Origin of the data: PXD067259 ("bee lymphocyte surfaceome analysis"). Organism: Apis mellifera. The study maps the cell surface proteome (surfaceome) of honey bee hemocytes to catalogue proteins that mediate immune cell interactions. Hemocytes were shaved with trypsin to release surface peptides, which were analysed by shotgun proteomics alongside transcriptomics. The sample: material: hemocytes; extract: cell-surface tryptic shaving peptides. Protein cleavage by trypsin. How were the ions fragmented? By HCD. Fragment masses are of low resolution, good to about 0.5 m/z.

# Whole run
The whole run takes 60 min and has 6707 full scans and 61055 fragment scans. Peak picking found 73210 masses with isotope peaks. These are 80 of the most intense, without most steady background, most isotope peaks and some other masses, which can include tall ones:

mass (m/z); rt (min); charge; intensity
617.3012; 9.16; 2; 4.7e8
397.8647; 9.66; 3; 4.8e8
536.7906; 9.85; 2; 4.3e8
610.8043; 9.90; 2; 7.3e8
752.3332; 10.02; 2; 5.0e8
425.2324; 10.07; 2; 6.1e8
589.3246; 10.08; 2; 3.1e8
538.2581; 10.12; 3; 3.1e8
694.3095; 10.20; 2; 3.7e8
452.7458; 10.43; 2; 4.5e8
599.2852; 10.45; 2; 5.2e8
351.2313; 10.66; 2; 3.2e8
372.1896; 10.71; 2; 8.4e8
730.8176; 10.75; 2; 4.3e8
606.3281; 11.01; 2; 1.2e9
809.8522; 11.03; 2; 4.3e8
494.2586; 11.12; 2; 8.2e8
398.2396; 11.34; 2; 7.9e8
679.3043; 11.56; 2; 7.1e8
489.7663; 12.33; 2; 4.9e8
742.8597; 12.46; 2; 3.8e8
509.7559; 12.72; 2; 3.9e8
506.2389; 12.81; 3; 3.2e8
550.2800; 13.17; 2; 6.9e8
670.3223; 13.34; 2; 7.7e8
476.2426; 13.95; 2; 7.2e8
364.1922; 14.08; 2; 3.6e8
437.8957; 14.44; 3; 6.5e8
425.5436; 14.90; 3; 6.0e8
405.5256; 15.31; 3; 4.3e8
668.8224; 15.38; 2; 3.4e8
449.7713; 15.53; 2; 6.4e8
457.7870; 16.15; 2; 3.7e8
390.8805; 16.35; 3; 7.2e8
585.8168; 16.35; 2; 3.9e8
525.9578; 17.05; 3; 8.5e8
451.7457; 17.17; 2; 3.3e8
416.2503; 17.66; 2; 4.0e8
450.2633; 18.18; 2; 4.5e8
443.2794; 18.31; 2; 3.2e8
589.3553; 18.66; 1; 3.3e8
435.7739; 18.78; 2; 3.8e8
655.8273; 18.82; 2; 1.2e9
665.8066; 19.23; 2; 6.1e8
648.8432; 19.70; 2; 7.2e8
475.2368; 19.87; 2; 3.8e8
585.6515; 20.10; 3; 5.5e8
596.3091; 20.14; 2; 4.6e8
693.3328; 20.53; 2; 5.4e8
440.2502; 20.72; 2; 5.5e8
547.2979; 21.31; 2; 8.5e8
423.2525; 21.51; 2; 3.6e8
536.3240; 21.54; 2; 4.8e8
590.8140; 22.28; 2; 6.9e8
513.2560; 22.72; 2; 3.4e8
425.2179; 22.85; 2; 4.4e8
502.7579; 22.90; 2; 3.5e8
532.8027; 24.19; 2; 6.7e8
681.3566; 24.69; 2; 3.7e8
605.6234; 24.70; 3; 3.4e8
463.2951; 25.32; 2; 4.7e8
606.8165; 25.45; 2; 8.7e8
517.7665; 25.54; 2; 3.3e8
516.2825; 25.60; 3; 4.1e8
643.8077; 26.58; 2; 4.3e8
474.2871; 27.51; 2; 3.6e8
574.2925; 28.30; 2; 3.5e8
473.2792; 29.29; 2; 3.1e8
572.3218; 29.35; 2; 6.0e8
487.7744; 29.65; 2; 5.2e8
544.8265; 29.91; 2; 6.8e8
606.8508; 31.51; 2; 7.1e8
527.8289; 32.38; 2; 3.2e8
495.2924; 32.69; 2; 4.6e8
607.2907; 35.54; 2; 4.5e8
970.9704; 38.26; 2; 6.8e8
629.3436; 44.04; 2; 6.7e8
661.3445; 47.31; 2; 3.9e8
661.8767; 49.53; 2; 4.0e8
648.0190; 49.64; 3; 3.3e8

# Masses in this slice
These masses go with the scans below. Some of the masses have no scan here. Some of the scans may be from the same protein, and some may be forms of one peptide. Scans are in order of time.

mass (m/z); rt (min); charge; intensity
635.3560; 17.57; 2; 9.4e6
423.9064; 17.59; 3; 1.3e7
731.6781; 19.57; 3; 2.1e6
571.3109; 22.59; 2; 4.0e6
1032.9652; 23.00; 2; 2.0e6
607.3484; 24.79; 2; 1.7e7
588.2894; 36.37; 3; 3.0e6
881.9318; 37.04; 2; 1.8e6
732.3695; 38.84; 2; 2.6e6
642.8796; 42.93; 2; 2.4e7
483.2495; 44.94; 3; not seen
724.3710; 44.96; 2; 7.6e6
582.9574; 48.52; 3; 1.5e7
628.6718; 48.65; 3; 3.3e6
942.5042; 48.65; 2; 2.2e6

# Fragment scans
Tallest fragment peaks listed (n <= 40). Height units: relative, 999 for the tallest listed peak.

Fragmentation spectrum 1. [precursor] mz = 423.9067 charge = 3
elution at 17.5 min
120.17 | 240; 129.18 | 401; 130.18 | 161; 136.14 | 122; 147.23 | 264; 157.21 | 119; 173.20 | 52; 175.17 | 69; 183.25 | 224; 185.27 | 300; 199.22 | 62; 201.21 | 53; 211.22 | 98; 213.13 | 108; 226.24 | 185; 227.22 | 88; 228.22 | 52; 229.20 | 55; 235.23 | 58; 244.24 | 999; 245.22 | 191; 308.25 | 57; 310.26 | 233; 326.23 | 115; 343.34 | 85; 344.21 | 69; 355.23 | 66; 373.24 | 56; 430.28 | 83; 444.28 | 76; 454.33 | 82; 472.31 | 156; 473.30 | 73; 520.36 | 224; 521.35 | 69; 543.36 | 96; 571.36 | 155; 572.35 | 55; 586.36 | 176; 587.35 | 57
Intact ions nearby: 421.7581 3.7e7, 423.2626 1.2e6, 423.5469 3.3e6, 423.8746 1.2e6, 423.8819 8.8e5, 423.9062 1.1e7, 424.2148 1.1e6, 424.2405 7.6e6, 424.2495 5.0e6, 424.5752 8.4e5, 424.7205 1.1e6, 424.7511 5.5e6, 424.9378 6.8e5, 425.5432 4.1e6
Putative peptide: KDEVVLGVADPK
Certainty: almost certain, 99%
From: Nucleolar protein 56 (LOC100578005, A0A7M7GFA0)
Fragment assignments: 147.23: y1 | 244.24: y2 | 430.28: y4 | 586.36: y6 | 373.24: b3 | 472.31: b4 | 129.18: y1-H2O | 355.23: b3-H2O | 454.33: b4-H2O | 444.28: a4 | 543.36: a5 | 226.24: y2-H2O or b2-H2O | 571.36: b5 or y11 2+ | 587.35: y6 isotope

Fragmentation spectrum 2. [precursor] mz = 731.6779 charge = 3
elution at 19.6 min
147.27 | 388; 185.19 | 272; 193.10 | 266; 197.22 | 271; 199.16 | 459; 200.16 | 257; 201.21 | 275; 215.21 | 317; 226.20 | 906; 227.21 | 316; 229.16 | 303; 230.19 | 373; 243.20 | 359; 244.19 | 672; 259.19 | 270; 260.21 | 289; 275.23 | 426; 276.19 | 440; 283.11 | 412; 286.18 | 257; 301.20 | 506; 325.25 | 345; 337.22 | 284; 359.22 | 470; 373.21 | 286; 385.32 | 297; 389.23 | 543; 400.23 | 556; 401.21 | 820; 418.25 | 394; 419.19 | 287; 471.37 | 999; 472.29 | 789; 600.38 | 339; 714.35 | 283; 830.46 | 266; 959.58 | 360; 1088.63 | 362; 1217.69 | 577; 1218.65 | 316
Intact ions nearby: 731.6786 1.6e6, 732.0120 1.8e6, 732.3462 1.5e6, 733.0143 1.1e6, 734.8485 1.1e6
Putative peptide: ENGYIENGVEEETEEPVKK
Certainty: almost certain, 99%
From: Nucleolar protein 56 (LOC100578005, A0A7M7GFA0)
Fragment assignments: 147.27: y1 | 275.23: y2 | 471.37: y4 | 600.38: y5 | 830.46: y7 | 959.58: y8 | 1088.63: y9 | 1217.69: y10 | 244.19: b2 | 301.20: b3 | 226.20: b2-H2O | 1218.65: y10 isotope

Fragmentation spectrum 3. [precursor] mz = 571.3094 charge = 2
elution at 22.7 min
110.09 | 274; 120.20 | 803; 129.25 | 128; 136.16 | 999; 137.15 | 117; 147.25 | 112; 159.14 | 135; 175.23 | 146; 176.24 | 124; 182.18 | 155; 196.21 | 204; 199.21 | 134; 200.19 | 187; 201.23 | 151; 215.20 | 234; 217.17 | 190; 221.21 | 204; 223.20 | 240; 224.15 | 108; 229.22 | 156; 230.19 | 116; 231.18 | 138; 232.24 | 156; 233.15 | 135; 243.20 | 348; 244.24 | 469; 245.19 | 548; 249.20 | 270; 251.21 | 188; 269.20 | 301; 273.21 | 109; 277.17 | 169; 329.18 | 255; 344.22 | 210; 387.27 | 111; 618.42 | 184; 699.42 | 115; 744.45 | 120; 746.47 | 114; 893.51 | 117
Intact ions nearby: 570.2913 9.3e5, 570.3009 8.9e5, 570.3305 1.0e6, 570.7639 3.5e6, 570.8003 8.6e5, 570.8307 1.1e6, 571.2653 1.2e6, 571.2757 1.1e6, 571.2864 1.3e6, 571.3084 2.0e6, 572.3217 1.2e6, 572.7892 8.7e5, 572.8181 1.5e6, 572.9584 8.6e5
Relative to scan 1, this peptide measures about 128.09 Da lighter. Shared peaks include scan 1's y1 and y2. Shifted by that mass: that scan's b3 to 245.19 (b2 here), b4 to 344.22 (b3 here).
Putative peptide: DEVVLGVADPK
Certainty: more likely than not, 70%
From: Nucleolar protein 56 (LOC100578005, A0A7M7GFA0), if the peptide is right
Fragment assignments: 147.25: y1 | 244.24: y2 | 699.42: y7 | 245.19: b2 | 344.22: b3 | 129.25: y1-H2O | 217.17: a2

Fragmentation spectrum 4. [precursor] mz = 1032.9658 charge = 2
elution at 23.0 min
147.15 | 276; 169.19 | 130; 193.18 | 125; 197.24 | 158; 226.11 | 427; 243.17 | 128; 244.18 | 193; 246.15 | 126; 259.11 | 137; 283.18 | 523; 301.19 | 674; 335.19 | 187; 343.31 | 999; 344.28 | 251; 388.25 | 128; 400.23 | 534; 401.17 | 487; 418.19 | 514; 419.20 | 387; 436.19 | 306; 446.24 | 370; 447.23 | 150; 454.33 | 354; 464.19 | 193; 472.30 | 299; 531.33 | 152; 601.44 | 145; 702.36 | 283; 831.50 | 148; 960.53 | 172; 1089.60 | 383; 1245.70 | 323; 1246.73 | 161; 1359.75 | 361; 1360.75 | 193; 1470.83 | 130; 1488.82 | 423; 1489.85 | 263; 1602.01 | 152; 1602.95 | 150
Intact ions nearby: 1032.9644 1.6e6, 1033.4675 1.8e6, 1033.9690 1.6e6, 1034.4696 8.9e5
Against scan 2, this peptide measures about 128.09 Da lighter. The peaks in common include scan 2's b2, b3 and y1. Moved by the same mass: that scan's y4 to 343.31 (y3 here), y5 to 472.30 (y4 here), y7 to 702.36 (y6 here), y8 to 831.50 (y7 here), y9 to 960.53 (y8 here).
Putative peptide: ENGYIENGVEEETEEPVK
Certainty: almost certain, 99%
From: Nucleolar protein 56 (LOC100578005, A0A7M7GFA0)
Fragment assignments: 147.15: y1 | 246.15: y2 | 343.31: y3 | 472.30: y4 | 601.44: y5 | 702.36: y6 | 831.50: y7 | 960.53: y8 | 1089.60: y9 | 1245.70: y11 | 1359.75: y12 | 1488.82: y13 | 1602.01: y14 | 244.18: b2 | 301.19: b3 | 464.19: b4 | 454.33: y4-H2O | 1470.83: y13-H2O | 226.11: b2-H2O | 283.18: b3-H2O | 446.24: b4-H2O | 436.19: a4 | 1246.73: y11 isotope | 1360.75: y12 isotope | 1489.85: y13 isotope | 1602.95: y14 isotope

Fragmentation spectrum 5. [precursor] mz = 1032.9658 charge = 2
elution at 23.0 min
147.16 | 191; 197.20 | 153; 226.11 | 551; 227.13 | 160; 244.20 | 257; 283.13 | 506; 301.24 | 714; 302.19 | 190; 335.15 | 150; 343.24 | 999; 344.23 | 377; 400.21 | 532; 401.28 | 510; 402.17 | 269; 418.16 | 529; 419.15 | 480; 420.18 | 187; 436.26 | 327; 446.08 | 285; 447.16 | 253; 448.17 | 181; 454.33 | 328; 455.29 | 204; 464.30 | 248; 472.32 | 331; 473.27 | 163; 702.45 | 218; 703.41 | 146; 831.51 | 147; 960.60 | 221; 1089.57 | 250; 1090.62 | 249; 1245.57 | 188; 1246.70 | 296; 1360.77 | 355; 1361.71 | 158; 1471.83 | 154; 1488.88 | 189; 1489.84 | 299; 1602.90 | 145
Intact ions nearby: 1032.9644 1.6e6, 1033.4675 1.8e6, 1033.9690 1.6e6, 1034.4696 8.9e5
The same precursor as scan 4 and at about the same time. Recurring here: scan 4's y3, y4, y6, y7, y8, y9, y11 and y13.
Putative peptide: ENGYIENGVEEETEEPVK
Certainty: almost certain, 99%
From: Nucleolar protein 56 (LOC100578005, A0A7M7GFA0)
Fragment assignments: 147.16: y1 | 343.24: y3 | 472.32: y4 | 702.45: y6 | 831.51: y7 | 960.60: y8 | 1089.57: y9 | 1245.57: y11 | 1488.88: y13 | 244.20: b2 | 301.24: b3 | 464.30: b4 | 454.33: y4-H2O | 226.11: b2-H2O | 283.13: b3-H2O | 436.26: a4

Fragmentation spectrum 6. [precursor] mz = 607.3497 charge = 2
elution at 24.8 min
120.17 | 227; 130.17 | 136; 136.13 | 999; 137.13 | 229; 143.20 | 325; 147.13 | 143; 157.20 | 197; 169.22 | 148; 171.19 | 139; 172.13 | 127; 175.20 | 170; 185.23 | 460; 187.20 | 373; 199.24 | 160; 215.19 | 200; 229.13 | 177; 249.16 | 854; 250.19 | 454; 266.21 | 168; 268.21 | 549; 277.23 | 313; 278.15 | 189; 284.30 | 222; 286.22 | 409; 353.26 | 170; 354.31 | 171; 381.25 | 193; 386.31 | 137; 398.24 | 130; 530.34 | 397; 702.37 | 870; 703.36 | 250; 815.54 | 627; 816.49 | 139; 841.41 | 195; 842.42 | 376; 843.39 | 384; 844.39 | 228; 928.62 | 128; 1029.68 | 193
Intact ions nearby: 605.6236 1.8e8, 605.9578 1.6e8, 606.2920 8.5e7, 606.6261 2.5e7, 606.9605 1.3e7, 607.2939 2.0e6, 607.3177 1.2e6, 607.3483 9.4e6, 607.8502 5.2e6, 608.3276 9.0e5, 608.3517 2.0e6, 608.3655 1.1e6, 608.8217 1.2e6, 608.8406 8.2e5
Putative peptide: LATLIGDQVGAR
Certainty: almost certain, 99%
From: Nucleolar protein 56 (LOC100578005, A0A7M7GFA0)
Fragment assignments: 175.20: y1 | 530.34: y5 | 702.37: y7 | 815.54: y8 | 928.62: y9 | 1029.68: y10 | 185.23: b2 | 286.22: b3 | 229.13: y2-NH3 | 268.21: b3-H2O | 381.25: b4-H2O | 157.20: a2 or y1-H2O | 703.36: y7 isotope | 816.49: y8 isotope

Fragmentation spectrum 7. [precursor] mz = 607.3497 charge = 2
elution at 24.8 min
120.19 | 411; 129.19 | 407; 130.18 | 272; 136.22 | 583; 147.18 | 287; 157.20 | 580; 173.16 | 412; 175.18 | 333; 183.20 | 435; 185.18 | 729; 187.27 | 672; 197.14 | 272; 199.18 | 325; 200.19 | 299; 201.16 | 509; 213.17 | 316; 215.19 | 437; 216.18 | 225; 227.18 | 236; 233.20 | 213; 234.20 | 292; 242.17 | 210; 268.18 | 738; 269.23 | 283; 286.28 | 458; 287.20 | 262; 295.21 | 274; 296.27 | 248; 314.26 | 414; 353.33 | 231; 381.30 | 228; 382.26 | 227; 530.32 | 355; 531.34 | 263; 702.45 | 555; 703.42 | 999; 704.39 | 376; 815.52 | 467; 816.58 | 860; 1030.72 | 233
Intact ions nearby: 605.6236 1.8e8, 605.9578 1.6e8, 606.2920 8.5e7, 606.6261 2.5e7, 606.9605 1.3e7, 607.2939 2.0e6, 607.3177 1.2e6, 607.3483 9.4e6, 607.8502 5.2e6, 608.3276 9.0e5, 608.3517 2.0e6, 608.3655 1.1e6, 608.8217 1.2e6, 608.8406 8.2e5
The same precursor as scan 6 and at about the same time. The peaks in common include scan 6's b2, b3, y1, y5, y7 and y8.
Putative peptide: LATLIGDQVGAR
Certainty: almost certain, 99%
From: Nucleolar protein 56 (LOC100578005, A0A7M7GFA0)
Fragment assignments: 175.18: y1 | 530.32: y5 | 702.45: y7 | 815.52: y8 | 185.18: b2 | 286.28: b3 | 268.18: b3-H2O | 381.30: b4-H2O | 157.20: a2

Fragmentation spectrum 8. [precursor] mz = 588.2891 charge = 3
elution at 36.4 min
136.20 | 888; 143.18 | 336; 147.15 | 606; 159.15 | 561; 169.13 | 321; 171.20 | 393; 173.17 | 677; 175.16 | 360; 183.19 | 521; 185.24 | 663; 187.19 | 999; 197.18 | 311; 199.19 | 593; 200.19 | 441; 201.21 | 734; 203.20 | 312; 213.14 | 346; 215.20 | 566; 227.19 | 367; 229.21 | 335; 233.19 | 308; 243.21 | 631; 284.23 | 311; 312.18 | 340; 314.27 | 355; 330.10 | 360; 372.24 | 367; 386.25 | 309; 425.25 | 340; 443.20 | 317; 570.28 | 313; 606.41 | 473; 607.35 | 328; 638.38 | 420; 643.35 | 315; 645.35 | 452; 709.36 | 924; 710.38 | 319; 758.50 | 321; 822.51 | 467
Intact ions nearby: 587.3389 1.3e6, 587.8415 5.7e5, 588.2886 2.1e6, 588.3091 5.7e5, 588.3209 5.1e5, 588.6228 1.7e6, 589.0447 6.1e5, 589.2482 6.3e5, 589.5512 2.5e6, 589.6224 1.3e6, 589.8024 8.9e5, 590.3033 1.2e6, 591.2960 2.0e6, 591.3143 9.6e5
Putative peptide: EALEEAAQVIASM(ox)EQK
Certainty: almost certain, 99%
From: Nucleolar protein 56 (LOC100578005, A0A7M7GFA0)
Fragment assignments: 147.15: y1 | 638.38: y5 | 709.36: y6 | 822.51: y7 | 201.21: b2 | 314.27: b3 | 443.20: b4 | 643.35: b6 | 173.17: a2 | 710.38: y6 isotope

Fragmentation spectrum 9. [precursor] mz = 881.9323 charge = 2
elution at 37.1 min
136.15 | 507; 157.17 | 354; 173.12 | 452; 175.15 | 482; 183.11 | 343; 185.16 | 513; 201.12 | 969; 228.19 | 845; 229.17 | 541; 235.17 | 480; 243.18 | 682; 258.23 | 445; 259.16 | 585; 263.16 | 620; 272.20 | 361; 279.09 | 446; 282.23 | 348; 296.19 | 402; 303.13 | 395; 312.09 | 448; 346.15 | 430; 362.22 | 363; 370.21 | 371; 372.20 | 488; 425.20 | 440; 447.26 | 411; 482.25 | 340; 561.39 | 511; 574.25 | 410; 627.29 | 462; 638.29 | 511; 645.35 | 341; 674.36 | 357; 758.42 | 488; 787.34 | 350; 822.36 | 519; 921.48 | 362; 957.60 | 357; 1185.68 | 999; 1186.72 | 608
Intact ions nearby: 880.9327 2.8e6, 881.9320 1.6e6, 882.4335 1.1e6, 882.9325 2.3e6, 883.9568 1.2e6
Same neutral mass as scan 8, in a different charge state. Shared peaks include scan 8's b2, y5 and y7.
Putative peptide: EALEEAAQVIASM(ox)EQK
Certainty: highly likely, 90%
From: Nucleolar protein 56 (LOC100578005, A0A7M7GFA0)
Fragment assignments: 638.29: y5 | 822.36: y7 | 921.48: y8 | 201.12: b2 | 183.11: b2-H2O | 296.19: b3-H2O | 425.20: b4-H2O | 173.12: a2

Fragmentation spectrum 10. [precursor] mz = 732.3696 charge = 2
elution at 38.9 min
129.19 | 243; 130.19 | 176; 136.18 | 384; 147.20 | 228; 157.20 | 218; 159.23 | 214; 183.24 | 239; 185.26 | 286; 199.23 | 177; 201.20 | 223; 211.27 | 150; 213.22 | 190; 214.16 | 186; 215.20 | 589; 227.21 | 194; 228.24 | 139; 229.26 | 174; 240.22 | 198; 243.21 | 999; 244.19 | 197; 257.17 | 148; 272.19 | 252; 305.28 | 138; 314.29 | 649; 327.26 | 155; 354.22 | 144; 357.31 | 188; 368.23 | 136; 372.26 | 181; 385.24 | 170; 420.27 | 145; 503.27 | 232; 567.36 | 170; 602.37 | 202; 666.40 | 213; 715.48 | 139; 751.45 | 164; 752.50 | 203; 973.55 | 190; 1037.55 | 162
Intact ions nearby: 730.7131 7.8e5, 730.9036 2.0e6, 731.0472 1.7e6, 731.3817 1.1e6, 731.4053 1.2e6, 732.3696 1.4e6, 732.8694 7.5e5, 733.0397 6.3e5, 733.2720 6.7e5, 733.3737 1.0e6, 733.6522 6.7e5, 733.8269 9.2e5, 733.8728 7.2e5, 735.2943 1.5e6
Putative peptide: LEALEEIVM(ox)DSAK
Certainty: almost certain, 99%
From: Nucleolar protein 56 (LOC100578005, A0A7M7GFA0)
Fragment assignments: 147.20: y1 | 305.28: y3 | 420.27: y4 | 567.36: y5 | 666.40: y6 | 1037.55: y9 | 243.21: b2 | 314.29: b3 | 129.19: y1-H2O | 201.20: y2-NH3 | 215.20: a2

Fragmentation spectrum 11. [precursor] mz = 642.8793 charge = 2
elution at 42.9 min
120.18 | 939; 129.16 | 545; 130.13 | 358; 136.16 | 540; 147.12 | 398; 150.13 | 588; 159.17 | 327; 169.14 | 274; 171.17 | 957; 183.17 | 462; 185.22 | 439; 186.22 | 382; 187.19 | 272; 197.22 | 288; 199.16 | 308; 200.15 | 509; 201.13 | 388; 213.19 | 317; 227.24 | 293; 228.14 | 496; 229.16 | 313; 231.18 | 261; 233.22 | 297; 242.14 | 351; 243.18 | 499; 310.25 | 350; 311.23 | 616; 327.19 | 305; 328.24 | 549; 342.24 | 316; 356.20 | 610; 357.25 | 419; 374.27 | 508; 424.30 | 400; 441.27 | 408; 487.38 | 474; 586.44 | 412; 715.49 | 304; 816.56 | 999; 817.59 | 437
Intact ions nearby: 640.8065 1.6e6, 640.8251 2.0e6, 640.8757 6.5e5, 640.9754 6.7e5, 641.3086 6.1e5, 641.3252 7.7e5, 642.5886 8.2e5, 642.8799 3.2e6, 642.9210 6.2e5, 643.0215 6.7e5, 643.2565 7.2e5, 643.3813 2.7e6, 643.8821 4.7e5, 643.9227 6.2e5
Putative peptide: LGANITEVLNIK
Certainty: almost certain, 99%
From: Nucleolar protein 56 (LOC100578005, A0A7M7GFA0)
Fragment assignments: 147.12: y1 | 374.27: y3 | 487.38: y4 | 586.44: y5 | 715.49: y6 | 816.56: y7 | 171.17: b2 | 242.14: b3 | 356.20: b4 | 129.16: y1-H2O | 817.59: y7 isotope

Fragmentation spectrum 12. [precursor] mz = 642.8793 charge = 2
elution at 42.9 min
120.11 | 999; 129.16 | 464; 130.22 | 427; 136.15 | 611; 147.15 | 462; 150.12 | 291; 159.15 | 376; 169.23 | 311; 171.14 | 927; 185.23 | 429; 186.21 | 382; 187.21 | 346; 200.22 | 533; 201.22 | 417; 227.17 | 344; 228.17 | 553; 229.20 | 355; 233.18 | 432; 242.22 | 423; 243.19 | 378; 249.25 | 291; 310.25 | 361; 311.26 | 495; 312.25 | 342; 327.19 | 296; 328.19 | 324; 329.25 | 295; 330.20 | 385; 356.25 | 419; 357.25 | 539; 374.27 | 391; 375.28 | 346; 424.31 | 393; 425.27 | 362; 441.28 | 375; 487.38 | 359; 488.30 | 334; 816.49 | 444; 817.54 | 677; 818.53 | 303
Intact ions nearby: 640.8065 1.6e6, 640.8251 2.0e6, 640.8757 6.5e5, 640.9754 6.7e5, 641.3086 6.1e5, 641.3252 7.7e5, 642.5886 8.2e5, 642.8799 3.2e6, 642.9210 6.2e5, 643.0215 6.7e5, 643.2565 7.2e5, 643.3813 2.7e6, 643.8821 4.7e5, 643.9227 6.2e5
Same precursor as scan 11 and at about the same time. Shared peaks include scan 11's b2, b3, b4, y1, y3, y4 and y7.
Putative peptide: LGANITEVLNIK
Certainty: almost certain, 99%
From: Nucleolar protein 56 (LOC100578005, A0A7M7GFA0)
Fragment assignments: 147.15: y1 | 374.27: y3 | 487.38: y4 | 816.49: y7 | 171.14: b2 | 242.22: b3 | 356.25: b4 | 129.16: y1-H2O

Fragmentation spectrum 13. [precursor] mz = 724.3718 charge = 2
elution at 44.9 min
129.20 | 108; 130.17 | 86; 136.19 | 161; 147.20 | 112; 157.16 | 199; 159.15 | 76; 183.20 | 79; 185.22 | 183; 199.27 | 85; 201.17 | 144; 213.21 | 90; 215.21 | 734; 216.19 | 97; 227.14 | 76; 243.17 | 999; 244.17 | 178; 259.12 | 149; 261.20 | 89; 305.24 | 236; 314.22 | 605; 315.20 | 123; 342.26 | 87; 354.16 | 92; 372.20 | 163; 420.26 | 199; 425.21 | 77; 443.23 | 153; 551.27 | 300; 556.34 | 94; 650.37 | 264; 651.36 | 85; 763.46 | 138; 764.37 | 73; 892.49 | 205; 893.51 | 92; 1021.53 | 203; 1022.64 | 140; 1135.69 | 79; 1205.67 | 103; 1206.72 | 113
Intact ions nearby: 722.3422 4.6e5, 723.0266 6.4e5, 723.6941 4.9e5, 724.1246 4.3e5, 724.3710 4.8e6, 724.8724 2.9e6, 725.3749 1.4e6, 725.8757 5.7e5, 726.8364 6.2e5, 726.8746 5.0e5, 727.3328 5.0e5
Against scan 10, this peptide measures about 16.00 Da lighter. The peaks in common include that scan's b2, b3, y1, y3 and y4. Moved by the same mass: scan 10's y5 to 551.27, y6 to 650.37, y9 to 1021.53.
Putative peptide: LEALEEIVMDSAK
Certainty: almost certain, 99%
From: Nucleolar protein 56 (LOC100578005, A0A7M7GFA0)
Fragment assignments: 147.20: y1 | 305.24: y3 | 420.26: y4 | 551.27: y5 | 650.37: y6 | 763.46: y7 | 892.49: y8 | 1021.53: y9 | 1205.67: y11 | 243.17: b2 | 314.22: b3 | 556.34: b5 | 129.20: y1-H2O | 201.17: y2-NH3 | 215.21: a2 | 651.36: y6 isotope | 764.37: y7 isotope | 893.51: y8 isotope | 1022.64: y9 isotope

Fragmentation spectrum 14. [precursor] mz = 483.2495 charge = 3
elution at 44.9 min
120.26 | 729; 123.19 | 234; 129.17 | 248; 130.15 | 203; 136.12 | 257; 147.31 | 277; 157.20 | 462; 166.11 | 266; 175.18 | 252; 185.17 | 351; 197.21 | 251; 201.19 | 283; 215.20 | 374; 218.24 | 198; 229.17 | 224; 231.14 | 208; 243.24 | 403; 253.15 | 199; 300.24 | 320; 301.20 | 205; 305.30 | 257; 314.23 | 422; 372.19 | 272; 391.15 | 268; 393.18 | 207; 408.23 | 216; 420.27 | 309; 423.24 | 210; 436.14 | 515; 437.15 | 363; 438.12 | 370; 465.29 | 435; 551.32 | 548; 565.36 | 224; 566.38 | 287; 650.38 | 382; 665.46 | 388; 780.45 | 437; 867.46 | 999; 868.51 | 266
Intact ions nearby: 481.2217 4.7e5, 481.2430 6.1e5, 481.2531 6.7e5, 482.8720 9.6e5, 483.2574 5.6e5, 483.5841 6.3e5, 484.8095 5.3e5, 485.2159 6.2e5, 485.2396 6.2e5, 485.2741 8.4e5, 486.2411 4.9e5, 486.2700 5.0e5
Same neutral mass as scan 13, in a different charge state and at about the same time. Shared peaks include scan 13's b2, b3, y1, y3, y4, y5 and y6.
Putative peptide: LEALEEIVMDSAK
Certainty: almost certain, 99%
From: Nucleolar protein 56 (LOC100578005, A0A7M7GFA0)
Fragment assignments: 147.31: y1 | 218.24: y2 | 305.30: y3 | 420.27: y4 | 551.32: y5 | 650.38: y6 | 243.24: b2 | 314.23: b3 | 129.17: y1-H2O | 201.19: y2-NH3 | 215.20: a2

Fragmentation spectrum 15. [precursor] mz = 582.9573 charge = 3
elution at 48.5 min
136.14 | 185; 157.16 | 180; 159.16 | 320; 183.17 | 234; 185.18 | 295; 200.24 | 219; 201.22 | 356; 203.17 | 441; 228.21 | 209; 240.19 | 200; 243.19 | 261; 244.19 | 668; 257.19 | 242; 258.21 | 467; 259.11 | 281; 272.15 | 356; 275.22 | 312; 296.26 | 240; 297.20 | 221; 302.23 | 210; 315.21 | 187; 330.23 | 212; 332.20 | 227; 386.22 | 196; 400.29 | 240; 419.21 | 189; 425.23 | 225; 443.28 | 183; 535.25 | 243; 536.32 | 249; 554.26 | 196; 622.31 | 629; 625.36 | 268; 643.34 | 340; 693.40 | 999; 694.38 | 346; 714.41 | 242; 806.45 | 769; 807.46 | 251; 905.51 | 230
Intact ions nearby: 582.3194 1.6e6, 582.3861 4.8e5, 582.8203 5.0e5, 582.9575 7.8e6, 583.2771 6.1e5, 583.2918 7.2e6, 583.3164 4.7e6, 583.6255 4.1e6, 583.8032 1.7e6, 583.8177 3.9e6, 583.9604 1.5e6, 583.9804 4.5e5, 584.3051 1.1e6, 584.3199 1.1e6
Against scan 8, the neutral mass is about 16.00 Da lighter. The peaks in common include that scan's b2, b4 and b6. Shifted by that mass: that scan's y5 to 622.31, y6 to 693.40, y7 to 806.45.
Putative peptide: EALEEAAQVIASMEQK
Certainty: almost certain, 99%
From: Nucleolar protein 56 (LOC100578005, A0A7M7GFA0)
Fragment assignments: 275.22: y2 | 535.25: y4 | 622.31: y5 | 693.40: y6 | 806.45: y7 | 905.51: y8 | 201.22: b2 | 443.28: b4 | 643.34: b6 | 714.41: b7 | 257.19: y2-H2O | 258.21: y2-NH3 | 386.22: y3-H2O | 183.17: b2-H2O | 296.26: b3-H2O | 425.23: b4-H2O | 554.26: b5-H2O | 625.36: b6-H2O | 694.38: y6 isotope | 807.46: y7 isotope

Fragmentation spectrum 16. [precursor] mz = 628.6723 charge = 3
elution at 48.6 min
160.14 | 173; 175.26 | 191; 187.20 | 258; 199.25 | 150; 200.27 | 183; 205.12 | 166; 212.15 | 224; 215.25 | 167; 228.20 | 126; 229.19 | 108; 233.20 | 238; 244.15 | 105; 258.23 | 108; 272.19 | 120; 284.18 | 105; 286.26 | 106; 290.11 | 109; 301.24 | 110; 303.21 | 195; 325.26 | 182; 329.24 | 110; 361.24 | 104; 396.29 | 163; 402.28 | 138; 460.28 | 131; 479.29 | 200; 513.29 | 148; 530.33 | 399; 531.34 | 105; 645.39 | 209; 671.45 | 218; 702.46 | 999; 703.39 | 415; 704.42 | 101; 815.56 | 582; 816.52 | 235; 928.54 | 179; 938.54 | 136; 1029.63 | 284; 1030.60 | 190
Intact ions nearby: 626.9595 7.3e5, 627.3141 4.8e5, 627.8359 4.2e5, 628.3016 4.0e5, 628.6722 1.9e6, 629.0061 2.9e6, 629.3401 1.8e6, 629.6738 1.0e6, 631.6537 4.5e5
Compared with scan 6, this peptide measures about 670.31 Da heavier. Shared peaks include scan 6's y1, y5, y7, y8, y9 and y10.
Putative peptide: MTGVAPNLATLIGDQVGAR
Certainty: almost certain, 99%
From: Nucleolar protein 56 (LOC100578005, A0A7M7GFA0)
Fragment assignments: 175.26: y1 | 303.21: y3 | 402.28: y4 | 530.33: y5 | 645.39: y6 | 702.46: y7 | 815.56: y8 | 928.54: y9 | 1029.63: y10 | 233.20: b2 | 290.11: b3 | 460.28: b5 | 671.45: b7 | 228.20: y2-H2O | 286.26: y3-NH3 | 272.19: b3-H2O | 938.54: b10-H2O | 205.12: a2 | 361.24: a4 | 531.34: y5 isotope | 703.39: y7 isotope | 816.52: y8 isotope | 1030.60: y10 isotope

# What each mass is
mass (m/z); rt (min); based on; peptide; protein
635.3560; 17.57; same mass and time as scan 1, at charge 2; KDEVVLGVADPK; Nucleolar protein 56 (A0A7M7GFA0)
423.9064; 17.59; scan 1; KDEVVLGVADPK; Nucleolar protein 56 (A0A7M7GFA0)
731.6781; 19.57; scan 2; ENGYIENGVEEETEEPVKK; Nucleolar protein 56 (A0A7M7GFA0)
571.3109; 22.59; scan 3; DEVVLGVADPK (uncertain); Nucleolar protein 56 (A0A7M7GFA0), if the peptide is right
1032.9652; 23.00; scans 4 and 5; ENGYIENGVEEETEEPVK; Nucleolar protein 56 (A0A7M7GFA0)
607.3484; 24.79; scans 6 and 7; LATLIGDQVGAR; Nucleolar protein 56 (A0A7M7GFA0)
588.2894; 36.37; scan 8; EALEEAAQVIASM(ox)EQK; Nucleolar protein 56 (A0A7M7GFA0)
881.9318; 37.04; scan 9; EALEEAAQVIASM(ox)EQK; Nucleolar protein 56 (A0A7M7GFA0)
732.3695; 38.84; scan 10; LEALEEIVM(ox)DSAK; Nucleolar protein 56 (A0A7M7GFA0)
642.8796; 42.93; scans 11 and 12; LGANITEVLNIK; Nucleolar protein 56 (A0A7M7GFA0)
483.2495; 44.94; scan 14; LEALEEIVMDSAK; Nucleolar protein 56 (A0A7M7GFA0)
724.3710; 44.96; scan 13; LEALEEIVMDSAK; Nucleolar protein 56 (A0A7M7GFA0)
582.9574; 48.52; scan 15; EALEEAAQVIASMEQK; Nucleolar protein 56 (A0A7M7GFA0)
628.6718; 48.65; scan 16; MTGVAPNLATLIGDQVGAR; Nucleolar protein 56 (A0A7M7GFA0)
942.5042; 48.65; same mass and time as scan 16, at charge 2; MTGVAPNLATLIGDQVGAR; Nucleolar protein 56 (A0A7M7GFA0)

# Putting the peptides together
- Scans 1, 2, 4, 5, 6, 7, 8, 9, 10, 11, 12, 13, 14, 15 and 16: 8 peptides of Nucleolar protein 56 (LOC100578005, A0A7M7GFA0). These scans cover residues 90-113, 230-242, 291-309, 425-440 and 462-480 of its 494 residues. Scan 3 may belong here too.